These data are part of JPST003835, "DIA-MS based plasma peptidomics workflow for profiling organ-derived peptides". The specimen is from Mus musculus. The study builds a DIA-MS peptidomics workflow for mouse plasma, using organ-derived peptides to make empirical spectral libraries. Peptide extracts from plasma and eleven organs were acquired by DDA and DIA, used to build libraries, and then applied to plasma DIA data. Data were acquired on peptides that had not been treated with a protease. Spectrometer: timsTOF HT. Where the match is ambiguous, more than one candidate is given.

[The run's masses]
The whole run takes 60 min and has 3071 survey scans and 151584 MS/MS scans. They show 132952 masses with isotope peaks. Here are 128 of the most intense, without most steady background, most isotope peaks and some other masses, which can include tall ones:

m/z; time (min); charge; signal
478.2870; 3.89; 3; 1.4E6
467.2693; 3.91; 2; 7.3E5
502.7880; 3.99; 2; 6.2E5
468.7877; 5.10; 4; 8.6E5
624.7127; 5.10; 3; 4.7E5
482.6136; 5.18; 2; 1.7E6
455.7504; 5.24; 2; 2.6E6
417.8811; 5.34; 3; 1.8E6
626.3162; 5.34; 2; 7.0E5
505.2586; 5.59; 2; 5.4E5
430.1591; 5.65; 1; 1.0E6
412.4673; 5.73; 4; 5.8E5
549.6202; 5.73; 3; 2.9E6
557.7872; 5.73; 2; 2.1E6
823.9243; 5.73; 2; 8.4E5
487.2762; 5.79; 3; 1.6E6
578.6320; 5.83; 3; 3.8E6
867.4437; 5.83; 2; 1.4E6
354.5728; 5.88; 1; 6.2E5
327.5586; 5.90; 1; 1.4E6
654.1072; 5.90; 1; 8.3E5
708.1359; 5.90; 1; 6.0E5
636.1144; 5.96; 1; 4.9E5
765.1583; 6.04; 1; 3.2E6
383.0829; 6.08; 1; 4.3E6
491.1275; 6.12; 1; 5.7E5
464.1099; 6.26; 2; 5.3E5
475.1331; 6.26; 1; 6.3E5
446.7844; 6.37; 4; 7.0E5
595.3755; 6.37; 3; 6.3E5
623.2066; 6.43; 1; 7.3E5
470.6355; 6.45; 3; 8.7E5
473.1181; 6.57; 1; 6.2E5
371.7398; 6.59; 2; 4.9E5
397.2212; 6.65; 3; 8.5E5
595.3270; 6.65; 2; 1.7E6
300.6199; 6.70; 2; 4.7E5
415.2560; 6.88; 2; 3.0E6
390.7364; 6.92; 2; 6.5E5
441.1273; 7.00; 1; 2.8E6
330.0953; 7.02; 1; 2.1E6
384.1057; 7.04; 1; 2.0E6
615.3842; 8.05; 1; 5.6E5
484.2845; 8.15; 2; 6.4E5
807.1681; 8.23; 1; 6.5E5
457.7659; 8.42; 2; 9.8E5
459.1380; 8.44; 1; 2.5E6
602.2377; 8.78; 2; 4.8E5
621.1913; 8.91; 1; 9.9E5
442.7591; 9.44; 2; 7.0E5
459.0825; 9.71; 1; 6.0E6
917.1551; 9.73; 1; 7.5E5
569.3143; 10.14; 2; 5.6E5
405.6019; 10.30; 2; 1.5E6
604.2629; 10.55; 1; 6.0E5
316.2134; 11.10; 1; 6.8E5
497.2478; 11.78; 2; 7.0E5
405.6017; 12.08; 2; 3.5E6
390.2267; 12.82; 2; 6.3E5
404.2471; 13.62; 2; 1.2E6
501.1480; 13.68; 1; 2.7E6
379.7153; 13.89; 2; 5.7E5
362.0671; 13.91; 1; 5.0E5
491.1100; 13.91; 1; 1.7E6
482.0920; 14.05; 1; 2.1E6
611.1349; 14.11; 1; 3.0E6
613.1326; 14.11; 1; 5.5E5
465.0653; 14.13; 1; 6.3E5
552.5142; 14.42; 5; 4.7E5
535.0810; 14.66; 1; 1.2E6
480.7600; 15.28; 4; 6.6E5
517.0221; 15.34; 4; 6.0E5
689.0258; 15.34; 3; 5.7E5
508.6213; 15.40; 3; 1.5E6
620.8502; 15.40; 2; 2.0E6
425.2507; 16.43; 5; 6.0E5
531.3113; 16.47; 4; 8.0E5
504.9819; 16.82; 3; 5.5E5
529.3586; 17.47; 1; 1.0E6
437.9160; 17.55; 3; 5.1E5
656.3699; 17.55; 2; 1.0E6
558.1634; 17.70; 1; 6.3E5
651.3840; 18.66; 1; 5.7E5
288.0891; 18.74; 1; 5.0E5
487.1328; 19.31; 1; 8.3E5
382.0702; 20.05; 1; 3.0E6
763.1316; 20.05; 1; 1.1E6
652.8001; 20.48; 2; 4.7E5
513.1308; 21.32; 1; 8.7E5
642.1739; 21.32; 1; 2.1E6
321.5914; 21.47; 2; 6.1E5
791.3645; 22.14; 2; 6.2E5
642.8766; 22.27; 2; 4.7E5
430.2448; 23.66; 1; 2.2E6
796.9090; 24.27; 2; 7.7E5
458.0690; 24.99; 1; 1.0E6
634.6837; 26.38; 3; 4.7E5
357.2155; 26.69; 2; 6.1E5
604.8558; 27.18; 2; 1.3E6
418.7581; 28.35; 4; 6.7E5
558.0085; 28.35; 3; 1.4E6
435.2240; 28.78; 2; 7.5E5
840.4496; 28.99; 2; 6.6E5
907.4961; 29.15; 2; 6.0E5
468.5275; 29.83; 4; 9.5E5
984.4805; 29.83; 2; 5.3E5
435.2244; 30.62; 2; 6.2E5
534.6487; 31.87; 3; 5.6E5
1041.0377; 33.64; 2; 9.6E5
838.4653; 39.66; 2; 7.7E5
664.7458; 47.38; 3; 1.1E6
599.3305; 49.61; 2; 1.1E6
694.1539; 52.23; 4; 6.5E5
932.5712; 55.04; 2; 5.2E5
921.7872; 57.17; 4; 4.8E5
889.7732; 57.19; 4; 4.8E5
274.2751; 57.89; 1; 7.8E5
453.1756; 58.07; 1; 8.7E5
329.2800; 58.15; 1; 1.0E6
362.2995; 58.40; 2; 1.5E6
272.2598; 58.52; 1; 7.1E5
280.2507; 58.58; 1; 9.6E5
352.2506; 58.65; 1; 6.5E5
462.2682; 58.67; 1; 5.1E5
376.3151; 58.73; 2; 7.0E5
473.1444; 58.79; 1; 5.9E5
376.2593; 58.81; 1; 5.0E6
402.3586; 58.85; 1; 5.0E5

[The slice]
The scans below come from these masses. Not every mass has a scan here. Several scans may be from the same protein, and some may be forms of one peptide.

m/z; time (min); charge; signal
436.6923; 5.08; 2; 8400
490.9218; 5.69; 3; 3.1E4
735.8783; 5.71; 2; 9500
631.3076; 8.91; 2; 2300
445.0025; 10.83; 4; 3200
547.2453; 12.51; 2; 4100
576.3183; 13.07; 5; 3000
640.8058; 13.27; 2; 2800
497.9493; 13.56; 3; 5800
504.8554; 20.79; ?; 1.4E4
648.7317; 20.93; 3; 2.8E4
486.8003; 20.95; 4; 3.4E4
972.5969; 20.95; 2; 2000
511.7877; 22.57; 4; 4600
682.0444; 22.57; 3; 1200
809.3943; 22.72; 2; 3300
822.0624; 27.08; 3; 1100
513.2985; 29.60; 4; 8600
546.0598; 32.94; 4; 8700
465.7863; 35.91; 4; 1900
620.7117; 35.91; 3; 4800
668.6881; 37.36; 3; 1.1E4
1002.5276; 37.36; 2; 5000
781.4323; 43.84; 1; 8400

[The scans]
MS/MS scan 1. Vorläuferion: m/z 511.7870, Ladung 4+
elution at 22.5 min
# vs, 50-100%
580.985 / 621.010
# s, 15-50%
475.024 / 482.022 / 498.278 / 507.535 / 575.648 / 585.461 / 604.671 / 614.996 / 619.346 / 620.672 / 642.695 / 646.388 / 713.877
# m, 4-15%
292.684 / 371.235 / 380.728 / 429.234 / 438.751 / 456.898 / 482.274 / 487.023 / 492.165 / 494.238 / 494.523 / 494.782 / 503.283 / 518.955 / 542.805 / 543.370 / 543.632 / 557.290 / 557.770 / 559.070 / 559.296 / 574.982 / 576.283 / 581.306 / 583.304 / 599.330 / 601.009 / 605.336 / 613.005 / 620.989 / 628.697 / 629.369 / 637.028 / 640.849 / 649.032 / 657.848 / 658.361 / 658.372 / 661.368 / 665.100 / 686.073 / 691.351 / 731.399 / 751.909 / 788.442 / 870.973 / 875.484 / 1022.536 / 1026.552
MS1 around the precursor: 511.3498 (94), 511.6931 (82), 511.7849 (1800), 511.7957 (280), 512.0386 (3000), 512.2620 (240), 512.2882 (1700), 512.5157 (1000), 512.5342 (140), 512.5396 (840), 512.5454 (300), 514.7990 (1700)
Labelled peaks: y15^3 620.672 | y16^3 +I 658.372 | b5^2 292.684 | b7 +FG 788.442 | b8 +S 875.484 | b9 +F 1022.536 | b12^2 +EKF 713.877 | b13^3 +K 518.955 | b15^3 +EK 604.671 | y8-NH3^2 503.283 | b8-H2O^2 429.234 | prec-NH3^4 507.535
Ranking: {"AIKRDFGSFEKFKEKLT": 0.99}

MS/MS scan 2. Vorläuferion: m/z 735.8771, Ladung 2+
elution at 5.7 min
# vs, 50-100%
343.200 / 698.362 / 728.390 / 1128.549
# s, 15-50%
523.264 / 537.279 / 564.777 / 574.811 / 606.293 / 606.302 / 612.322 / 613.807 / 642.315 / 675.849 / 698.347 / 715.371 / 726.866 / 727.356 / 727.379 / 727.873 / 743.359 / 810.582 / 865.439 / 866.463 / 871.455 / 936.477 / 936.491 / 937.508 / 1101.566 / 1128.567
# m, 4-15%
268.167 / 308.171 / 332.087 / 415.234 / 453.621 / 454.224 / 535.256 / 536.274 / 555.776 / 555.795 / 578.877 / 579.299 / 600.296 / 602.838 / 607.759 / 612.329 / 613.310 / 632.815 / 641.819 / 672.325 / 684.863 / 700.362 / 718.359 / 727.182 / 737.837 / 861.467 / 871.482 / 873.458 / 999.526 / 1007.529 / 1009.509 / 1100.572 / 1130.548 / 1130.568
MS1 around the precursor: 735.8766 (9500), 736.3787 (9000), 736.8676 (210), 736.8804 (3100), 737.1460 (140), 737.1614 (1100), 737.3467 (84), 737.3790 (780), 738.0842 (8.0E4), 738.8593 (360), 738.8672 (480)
Labelled peaks: y4 343.200 | y6 +QE 600.296 | y7 +K 728.390 | y8 +H 865.439 | y9 +A 936.491 | y10 +A 1007.529 | b5 535.256 | b6 +A 606.302 | b7 +H 743.359 | b8 +K 871.455 | b9 +Q 999.526 | b10 +E 1128.549 | b10^2 564.777 | b11^2 +P 613.310 | b12^2 +G 641.819 | b13^2 +L 698.362 | y5-H2O 454.224 | b10-H2O^2 555.776 | b12-H2O^2 632.815 | prec-H2O^2 726.866 | prec-NH3^2 727.356 | internal PGL 268.167 | internal HKQE 523.264
Ranking: {"(-17.03)-QHSKAAHKQEPGLG": 0.99}

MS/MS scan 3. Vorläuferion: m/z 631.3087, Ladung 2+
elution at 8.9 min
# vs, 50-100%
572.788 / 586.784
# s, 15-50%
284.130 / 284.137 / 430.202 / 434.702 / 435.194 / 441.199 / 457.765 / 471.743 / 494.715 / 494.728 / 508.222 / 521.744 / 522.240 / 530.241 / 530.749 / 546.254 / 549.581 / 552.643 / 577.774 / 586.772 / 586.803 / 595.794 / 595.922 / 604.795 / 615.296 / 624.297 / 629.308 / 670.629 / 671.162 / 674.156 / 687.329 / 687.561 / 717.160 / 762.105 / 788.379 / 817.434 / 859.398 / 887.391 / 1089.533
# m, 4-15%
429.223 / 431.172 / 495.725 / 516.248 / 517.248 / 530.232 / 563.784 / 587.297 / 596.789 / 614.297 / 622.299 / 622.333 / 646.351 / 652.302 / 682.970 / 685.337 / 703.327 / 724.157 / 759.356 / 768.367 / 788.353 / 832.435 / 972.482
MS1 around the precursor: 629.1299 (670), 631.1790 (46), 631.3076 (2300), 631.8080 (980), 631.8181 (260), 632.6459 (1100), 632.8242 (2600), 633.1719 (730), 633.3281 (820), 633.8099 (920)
Labelled peaks: y9 1089.533 | y10^2 +T 595.794 | b4 431.172 | b7 +KYH 859.398 | b7^2 430.202 | b8^2 +E 494.728 | b9^2 +A 530.241 | b10^2 +L 586.784 | y6-H2O 685.337 | y8-H2O^2 471.743 | b3-H2O 284.130 | b10-H2O^2 577.774 | prec-H2O^2 622.299 | internal KYH 429.223
Ranking: {"ATEEKYHEALA": 0.99}

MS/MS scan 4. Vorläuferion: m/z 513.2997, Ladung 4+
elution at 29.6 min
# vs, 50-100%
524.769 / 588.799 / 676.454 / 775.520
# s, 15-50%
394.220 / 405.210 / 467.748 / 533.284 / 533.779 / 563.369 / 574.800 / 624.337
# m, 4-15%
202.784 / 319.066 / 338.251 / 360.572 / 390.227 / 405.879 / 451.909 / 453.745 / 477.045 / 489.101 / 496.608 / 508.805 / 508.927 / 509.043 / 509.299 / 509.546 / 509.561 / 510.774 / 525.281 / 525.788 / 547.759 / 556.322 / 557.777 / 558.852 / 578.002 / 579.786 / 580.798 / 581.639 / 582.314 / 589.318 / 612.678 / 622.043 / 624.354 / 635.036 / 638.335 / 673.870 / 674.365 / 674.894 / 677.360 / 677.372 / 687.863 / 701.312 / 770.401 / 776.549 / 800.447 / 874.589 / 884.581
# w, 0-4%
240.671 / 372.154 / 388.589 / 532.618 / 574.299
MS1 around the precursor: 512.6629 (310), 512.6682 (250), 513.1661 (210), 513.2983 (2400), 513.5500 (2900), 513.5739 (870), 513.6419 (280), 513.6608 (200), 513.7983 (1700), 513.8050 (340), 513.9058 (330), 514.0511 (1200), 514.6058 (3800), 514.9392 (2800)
Labelled peaks: y4 563.369 | y5 +L 676.454 | y6 +V 775.520 | y7 +V 874.589 | y9^2 +NQ 558.852 | y14^3 556.322 | b7^2 394.220 | b8^2 +F 467.748 | b9^2 +N 524.769 | b10^2 +Q 588.799 | b11^2 +V 638.335 | b12^2 +V 687.863 | b13^3 +L 496.608 | b5-NH3 582.314 | b7-NH3 770.401 | b10-H2O^2 579.786 | prec-NH3^4 509.043 | prec-NH3^4 M+1 509.299 | prec-NH3^4 M+2 509.546
Ranking: {"ARRTNSTFNQVVLKRLF": 0.99}

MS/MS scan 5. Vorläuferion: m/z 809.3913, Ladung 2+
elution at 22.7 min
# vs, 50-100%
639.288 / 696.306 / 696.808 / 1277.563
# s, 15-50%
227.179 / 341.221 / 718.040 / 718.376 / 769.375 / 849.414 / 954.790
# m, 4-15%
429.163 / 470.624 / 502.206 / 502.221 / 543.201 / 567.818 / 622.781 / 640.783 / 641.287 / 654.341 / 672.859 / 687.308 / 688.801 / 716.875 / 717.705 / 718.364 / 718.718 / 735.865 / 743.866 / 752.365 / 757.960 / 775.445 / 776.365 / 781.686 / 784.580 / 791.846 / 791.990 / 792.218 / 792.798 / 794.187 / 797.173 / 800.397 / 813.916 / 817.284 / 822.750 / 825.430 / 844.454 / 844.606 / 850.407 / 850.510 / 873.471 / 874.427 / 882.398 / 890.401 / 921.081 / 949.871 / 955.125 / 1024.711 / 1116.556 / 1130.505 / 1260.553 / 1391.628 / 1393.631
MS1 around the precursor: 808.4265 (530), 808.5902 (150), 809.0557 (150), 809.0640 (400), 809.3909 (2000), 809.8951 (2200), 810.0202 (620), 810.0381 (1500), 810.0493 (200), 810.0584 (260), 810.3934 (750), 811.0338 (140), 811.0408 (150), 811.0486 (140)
Labelled peaks: y4 502.221 | y6 +HL 752.365 | y7 +P 849.414 | y11 1277.563 | y11^2 639.288 | y12 +N 1391.628 | y12^2 696.306 | b2 +II 227.179 | b3 +N 341.221 | b6 +PSE 654.341 | b7 +D 769.375 | b10 +PHL 1116.556 | b13^2 +PQE 735.865 | y11-NH3 1260.553 | y12-H2O^2 687.308 | prec-H2O^2 800.397 | internal PSED 429.163 | y12^2 M+1 696.808
Ranking: {"IINPSEDPHLPQEE": 0.99}

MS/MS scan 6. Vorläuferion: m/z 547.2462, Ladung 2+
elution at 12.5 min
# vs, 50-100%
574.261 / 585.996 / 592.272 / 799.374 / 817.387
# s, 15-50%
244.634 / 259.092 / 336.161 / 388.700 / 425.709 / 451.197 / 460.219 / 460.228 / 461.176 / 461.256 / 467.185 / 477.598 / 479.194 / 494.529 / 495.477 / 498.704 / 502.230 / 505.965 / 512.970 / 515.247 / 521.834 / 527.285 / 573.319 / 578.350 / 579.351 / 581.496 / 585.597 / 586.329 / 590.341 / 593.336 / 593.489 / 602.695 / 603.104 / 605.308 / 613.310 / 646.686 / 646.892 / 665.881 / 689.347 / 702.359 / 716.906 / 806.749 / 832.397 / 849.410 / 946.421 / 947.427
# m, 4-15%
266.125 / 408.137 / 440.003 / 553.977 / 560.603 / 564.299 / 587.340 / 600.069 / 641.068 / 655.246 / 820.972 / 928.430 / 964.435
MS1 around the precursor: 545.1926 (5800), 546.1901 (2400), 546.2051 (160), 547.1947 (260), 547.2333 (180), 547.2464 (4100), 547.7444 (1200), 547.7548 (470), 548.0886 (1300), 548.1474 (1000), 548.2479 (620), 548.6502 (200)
Labelled peaks: y7 849.410 | y8 +D 964.435 | b4 479.194 | b5 +L 592.272 | b7 +PQ 817.387 | b8 +E 946.421 | y2-H2O 259.092 | y7-NH3 832.397 | y8-NH3 947.427 | b4-H2O 461.176 | b5-H2O 574.261 | b6-H2O^2 336.161 | b7-H2O 799.374 | b8-H2O 928.430 | internal PHLPQE 702.359
Ranking: {"EDPHLPQEE": 0.99}

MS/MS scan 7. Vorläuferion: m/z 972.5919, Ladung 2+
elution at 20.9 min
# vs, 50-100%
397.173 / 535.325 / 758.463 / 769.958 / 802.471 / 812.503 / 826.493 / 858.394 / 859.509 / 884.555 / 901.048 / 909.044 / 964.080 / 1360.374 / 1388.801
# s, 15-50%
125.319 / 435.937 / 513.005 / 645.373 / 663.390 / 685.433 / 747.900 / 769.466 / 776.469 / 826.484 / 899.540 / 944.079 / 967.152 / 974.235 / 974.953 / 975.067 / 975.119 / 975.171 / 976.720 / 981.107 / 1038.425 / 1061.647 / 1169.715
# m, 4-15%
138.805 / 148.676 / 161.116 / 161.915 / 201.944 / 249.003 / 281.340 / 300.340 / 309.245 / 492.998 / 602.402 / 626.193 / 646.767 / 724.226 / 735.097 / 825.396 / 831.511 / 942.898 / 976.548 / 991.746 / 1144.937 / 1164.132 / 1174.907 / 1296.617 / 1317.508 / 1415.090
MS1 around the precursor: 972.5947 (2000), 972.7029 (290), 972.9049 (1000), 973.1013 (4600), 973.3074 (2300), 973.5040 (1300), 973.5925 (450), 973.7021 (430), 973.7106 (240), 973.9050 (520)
Labelled peaks: y4 535.325 | y5 +Q 663.390 | y6 +L 776.469 | y11 1388.801 | y13^2 +SK 802.471 | b6 685.433 | b8 +AK 884.555 | b13^2 769.466 | b15^2 +LF 899.540 | prec-NH3^2 964.080
Ranking: {"VKLSKEAKQRLQQLFK": 0.99}

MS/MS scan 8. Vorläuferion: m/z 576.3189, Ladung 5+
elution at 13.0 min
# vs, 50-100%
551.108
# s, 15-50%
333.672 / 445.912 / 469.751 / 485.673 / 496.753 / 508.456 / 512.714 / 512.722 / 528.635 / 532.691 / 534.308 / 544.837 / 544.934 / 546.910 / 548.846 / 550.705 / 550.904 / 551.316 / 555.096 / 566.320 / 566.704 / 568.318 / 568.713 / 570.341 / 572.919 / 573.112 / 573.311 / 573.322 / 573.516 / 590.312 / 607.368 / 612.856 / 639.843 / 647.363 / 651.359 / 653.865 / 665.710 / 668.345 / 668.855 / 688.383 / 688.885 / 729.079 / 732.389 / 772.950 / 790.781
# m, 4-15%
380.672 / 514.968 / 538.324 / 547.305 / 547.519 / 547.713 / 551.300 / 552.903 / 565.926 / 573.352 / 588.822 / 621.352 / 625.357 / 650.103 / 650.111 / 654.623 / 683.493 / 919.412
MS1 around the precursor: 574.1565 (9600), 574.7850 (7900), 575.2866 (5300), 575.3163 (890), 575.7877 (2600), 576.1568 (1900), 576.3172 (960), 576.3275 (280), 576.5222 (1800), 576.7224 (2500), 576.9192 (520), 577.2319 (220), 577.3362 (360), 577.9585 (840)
Labelled peaks: y7^2 469.751 | y10^2 +PKD 639.843 | y11^2 +G 668.345 | y12^2 +K 732.389 | y19^3 790.781 | y22^5 +HNK 550.705 | b11^2 651.359 | b13^3 +IK 514.968 | b15^3 +GP 566.320 | b17^3 +KD 647.363 | prec-NH3^5 572.919 | y22^5 M+1 550.904
Ranking: {"AGHNKWSKVRHIKGPKDMERSRIF": 0.90}

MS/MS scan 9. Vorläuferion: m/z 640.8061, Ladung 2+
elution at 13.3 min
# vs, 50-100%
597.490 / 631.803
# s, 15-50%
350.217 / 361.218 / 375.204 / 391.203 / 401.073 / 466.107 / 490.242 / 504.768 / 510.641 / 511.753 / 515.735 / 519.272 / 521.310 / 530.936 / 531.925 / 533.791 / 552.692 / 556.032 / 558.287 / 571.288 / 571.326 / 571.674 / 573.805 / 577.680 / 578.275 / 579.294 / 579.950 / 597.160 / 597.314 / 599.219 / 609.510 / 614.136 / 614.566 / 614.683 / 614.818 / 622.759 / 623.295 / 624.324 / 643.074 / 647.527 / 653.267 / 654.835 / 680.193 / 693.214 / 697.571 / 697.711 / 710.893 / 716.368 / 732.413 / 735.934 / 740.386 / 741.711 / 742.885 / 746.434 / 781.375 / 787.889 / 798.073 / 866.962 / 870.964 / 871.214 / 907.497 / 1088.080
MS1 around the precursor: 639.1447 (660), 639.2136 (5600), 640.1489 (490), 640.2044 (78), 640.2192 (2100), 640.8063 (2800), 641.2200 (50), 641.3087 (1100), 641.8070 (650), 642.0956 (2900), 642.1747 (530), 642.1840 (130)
Labelled peaks: y4 521.310 | y7 +EEK 907.497 | prec-H2O^2 631.803
Ranking: {"EDEEEKNLFK": 0.60}

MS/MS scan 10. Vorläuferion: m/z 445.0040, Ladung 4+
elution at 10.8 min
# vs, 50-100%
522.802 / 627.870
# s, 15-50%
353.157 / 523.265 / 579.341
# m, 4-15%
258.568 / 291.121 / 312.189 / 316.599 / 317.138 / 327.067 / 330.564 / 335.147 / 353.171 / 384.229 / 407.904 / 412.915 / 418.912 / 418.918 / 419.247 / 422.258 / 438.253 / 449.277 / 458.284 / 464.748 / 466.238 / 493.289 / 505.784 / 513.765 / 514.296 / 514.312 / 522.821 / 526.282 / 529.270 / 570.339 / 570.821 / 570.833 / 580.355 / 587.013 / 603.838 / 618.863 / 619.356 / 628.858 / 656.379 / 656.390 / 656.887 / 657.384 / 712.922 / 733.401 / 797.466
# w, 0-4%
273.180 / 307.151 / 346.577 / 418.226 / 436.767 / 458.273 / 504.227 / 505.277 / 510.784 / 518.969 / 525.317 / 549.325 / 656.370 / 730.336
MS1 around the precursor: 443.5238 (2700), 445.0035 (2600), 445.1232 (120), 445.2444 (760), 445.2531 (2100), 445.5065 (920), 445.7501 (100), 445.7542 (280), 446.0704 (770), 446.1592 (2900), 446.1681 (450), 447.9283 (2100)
Labelled peaks: y7^2 458.273 | y8^2 +E 522.802 | y9^2 +L 579.341 | y10^2 +P 627.870 | y10^3 418.912 | y11^2 +G 656.379 | y12^2 +L 712.922 | b3 +HTN 353.157 | b4 +L 466.238 | b5 +G 523.265 | b7 +PL 733.401 | y6-NH3 797.466 | y7-H2O^2 449.277 | y8-NH3^2 514.296 | y9-H2O^2 570.339 | y9-NH3^2 570.833 | y10-H2O^2 618.863 | y10-NH3^2 619.356 | b3-H2O 335.147 | internal TKRQ 514.312 | y10^3 M+1 419.247 | y11^2 M+1 656.887 | y11^2 M+2 657.384
Ranking: {"HTNLGPLETKRQNLR": 0.90}

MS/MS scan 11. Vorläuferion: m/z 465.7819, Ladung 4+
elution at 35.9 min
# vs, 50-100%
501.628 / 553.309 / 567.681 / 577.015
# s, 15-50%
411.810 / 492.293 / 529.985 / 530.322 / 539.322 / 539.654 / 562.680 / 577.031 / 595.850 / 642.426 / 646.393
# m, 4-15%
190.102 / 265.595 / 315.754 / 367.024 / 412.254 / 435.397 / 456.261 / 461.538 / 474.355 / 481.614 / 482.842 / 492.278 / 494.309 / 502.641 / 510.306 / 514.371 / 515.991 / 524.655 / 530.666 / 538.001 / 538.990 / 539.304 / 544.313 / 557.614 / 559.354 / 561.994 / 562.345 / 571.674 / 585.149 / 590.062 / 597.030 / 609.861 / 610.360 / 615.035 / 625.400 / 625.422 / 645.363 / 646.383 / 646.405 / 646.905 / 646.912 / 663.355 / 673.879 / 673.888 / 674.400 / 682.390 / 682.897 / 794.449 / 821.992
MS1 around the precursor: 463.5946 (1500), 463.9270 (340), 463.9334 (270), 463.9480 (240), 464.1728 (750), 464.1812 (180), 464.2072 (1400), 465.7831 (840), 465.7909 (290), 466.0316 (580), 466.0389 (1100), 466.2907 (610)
Labelled peaks: y4 514.371 | y5 +Q 642.426 | y11^2 646.393 | y15^3 597.030 | b4 456.261 | b10^2 553.309 | b11^2 +L 609.861 | b12^2 +Q 673.879 | b13^3 +R 501.628 | b14^3 +L 539.322 | b15^3 +L 577.015 | y5-NH3 625.400 | b10-H2O^2 544.313 | b14^3 M+1 539.654 | b11^2 M+1 610.360
Ranking: {"AVRELPRPEGLQRLLL": 0.90}

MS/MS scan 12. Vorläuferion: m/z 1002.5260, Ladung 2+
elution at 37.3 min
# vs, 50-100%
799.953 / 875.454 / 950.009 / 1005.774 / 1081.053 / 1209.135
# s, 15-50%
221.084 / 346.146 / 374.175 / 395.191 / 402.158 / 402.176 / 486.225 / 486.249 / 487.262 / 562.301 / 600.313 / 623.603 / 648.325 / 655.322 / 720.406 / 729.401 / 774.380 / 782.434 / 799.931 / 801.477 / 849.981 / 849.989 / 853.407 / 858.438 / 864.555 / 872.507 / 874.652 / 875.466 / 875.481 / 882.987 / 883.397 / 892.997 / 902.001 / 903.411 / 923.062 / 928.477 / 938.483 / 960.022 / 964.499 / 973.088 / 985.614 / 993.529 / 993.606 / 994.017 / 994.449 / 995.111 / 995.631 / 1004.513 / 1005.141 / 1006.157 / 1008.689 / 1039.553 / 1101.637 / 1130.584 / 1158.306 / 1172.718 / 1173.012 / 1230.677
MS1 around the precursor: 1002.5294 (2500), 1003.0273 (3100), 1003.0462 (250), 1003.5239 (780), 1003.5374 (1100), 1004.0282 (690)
Labelled peaks: y6 648.325 | y8 +AR 875.454 | y10 +LI 1101.637 | y11 +E 1230.677 | b4 402.158 | b7 +IMK 774.380 | b8 +E 903.411 | b17^2 950.009 | y8-NH3 858.438 | prec-H2O^2 993.529 | prec-NH3^2 994.017
Ranking: {"GTNEIMKELIARQIVSDS": 0.90}

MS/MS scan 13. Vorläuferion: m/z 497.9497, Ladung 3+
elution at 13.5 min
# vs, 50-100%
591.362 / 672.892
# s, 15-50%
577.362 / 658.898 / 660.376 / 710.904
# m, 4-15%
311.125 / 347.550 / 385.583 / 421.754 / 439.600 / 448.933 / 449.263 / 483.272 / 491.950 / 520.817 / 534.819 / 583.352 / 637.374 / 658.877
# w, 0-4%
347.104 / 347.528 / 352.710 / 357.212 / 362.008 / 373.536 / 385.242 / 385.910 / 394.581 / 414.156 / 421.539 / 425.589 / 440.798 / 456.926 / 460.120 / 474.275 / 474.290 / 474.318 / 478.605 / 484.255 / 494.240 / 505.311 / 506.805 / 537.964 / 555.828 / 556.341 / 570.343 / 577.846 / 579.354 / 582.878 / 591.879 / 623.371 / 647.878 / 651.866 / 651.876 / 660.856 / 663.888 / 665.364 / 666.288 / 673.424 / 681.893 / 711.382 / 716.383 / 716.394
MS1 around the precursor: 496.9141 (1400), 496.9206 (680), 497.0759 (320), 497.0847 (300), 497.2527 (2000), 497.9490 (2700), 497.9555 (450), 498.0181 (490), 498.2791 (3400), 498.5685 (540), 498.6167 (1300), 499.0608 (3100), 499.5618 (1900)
Labelled peaks: y2 +YE 311.125 | y10^2 660.376 | y11^2 +T 710.904 | b9^2 534.819 | b10^2 +L 591.362 | b11^2 +Y 672.892 | y10-NH3^2 651.866 | b11-H2O^2 663.888 | prec-H2O^3 491.950
Ranking: {"ATEKRVRNLLYE": 0.90}

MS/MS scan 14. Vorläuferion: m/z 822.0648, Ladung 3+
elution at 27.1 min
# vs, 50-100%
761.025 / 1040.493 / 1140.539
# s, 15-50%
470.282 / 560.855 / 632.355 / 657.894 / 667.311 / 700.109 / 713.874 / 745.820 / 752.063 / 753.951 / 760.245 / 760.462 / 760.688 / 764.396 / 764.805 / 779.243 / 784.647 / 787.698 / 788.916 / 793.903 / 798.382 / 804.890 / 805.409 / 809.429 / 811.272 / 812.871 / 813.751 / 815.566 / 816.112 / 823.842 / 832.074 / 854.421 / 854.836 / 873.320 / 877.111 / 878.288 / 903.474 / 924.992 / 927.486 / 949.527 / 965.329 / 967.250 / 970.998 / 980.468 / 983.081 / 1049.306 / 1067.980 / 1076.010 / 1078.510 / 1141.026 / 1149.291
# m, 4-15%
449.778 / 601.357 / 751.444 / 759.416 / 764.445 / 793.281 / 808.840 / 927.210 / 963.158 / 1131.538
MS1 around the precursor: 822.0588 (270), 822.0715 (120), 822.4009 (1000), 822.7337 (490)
Labelled peaks: y13^2 804.890 | y14^2 +V 854.421 | y18^2 1040.493 | y19^2 +A 1076.010 | y20^2 +E 1140.539 | y20^3 760.688 | y21^3 +I 798.382 | y11-H2O^2 667.311 | y20-H2O^2 1131.538
Ranking: {"AIEAGAEDVKEAEDEEEKNLFK": 0.60}

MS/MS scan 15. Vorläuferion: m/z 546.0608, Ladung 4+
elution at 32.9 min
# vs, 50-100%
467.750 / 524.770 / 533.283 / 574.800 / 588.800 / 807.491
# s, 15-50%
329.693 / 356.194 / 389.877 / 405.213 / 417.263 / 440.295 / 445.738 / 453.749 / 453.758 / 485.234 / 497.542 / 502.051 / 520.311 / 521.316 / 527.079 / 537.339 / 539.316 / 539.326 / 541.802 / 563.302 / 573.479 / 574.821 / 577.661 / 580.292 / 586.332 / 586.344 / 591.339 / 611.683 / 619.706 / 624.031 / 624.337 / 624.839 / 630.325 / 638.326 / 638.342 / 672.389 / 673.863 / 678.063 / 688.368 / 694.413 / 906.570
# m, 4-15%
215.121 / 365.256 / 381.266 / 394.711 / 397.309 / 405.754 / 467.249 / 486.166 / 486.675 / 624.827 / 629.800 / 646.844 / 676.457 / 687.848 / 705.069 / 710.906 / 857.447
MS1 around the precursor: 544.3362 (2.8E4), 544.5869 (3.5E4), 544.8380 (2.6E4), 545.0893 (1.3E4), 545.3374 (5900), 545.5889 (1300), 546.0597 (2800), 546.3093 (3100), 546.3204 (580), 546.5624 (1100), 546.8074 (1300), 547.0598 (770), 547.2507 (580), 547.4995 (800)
Relative to scan 4, the neutral mass is about 131.04 Da heavier. Shared peaks include scan 4's b8^2, b9^2, b10^2 and b11^2. Shifted by that mass: scan 4's y4 to 694.413 (y5 here), y5 to 807.491 (y6 here), y6 to 906.570 (y7 here).
Labelled peaks: y5 694.413 | y6 +L 807.491 | y7 +V 906.570 | b8^2 467.750 | b9^2 +N 524.770 | b10^2 +Q 588.800 | b11^2 +V 638.326 | b14^3 +VLK 539.316 | b15^3 +R 591.339 | b17^3 +LF 678.063 | b10-NH3^2 580.292 | prec-NH3^4 541.802 | internal RLF 417.263
Ranking: {"ARRTNSTFNQVVLKRLFM": 0.99}

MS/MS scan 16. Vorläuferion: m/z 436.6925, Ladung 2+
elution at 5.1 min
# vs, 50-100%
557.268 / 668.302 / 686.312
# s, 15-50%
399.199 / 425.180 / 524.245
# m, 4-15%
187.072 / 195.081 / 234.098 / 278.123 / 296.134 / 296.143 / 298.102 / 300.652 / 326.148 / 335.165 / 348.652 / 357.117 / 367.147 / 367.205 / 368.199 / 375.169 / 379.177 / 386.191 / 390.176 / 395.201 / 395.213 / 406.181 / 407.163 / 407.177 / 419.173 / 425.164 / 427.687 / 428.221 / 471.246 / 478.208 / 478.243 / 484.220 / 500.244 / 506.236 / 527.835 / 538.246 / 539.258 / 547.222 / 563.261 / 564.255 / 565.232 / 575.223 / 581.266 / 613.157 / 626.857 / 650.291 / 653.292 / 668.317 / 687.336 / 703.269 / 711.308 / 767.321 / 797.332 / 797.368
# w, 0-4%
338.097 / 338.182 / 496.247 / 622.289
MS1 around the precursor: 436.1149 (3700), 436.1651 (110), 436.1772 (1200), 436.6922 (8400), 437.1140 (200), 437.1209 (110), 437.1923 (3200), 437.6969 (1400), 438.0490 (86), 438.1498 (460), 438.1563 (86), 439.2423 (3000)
Labelled peaks: y4 399.199 | y5 +T 500.244 | y6 +G 557.268 | y7 +E 686.312 | b2 +GE 187.072 | b8 767.321 | y6-H2O 539.258 | y7-H2O 668.302 | y8-H2O 797.332 | b3-H2O 298.102 | b8-H2O^2 375.169 | prec-H2O^2 427.687 | internal GTH-H2O 278.123 | internal GTH 296.134 | internal THV 338.182 | internal GTHV 395.201 | internal EGTH 425.180
Ranking: {"GEEGTHVGS": 0.99}

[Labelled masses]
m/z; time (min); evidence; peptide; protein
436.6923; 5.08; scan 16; GEEGTHVGS; Bckdha
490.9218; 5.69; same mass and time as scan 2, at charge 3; (-17.03)-QHSKAAHKQEPGLG; Acadm
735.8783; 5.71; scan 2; (-17.03)-QHSKAAHKQEPGLG; Acadm
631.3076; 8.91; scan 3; ATEEKYHEALA; Sod2
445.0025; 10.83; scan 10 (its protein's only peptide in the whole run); HTNLGPLETKRQNLR; C8a (rests on one peptide)
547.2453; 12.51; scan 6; EDPHLPQEE; Bckdha
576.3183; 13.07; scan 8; AGHNKWSKVRHIKGPKDMERSRIF; Taco1
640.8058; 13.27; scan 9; EDEEEKNLFK (uncertain); Taco1, if the peptide is right
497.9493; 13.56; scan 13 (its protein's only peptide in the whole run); ATEKRVRNLLYE; Sars2 (rests on one peptide)
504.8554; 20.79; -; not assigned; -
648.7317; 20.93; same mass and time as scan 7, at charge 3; VKLSKEAKQRLQQLFK; Tomm7
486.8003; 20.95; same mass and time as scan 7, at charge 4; VKLSKEAKQRLQQLFK; Tomm7
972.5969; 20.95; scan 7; VKLSKEAKQRLQQLFK; Tomm7
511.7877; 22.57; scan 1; AIKRDFGSFEKFKEKLT; Sod2
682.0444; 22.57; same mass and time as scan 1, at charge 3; AIKRDFGSFEKFKEKLT; Sod2
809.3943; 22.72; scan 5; IINPSEDPHLPQEE; Bckdha
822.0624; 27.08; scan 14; AIEAGAEDVKEAEDEEEKNLFK (uncertain); Taco1, if the peptide is right
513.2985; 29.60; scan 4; ARRTNSTFNQVVLKRLF; Rpl18
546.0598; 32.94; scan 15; ARRTNSTFNQVVLKRLFM; Rpl18
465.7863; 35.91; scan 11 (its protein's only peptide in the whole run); AVRELPRPEGLQRLLL; Spr (rests on one peptide)
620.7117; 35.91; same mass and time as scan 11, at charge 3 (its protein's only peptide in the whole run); AVRELPRPEGLQRLLL; Spr (rests on one peptide)
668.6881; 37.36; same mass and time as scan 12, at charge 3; GTNEIMKELIARQIVSDS; Acadl
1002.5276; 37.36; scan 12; GTNEIMKELIARQIVSDS; Acadl
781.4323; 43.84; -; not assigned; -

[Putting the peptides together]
- Scans 1 and 3: 2 peptides of Superoxide dismutase [Mn], mitochondrial (Sod2, P09671). These scans cover residues 64-74 and 120-136 of its 222 residues.
- Scans 4 and 15: 2 peptides of Large ribosomal subunit protein eL18 (Rpl18, P35980). These scans cover residues 36-53 of its 188 residues.
- Scans 5, 6 and 16: 3 peptides of 2-oxoisovalerate dehydrogenase subunit alpha, mitochondrial (Bckdha, P50136). These scans cover residues 85-98 and 133-141 of its 442 residues.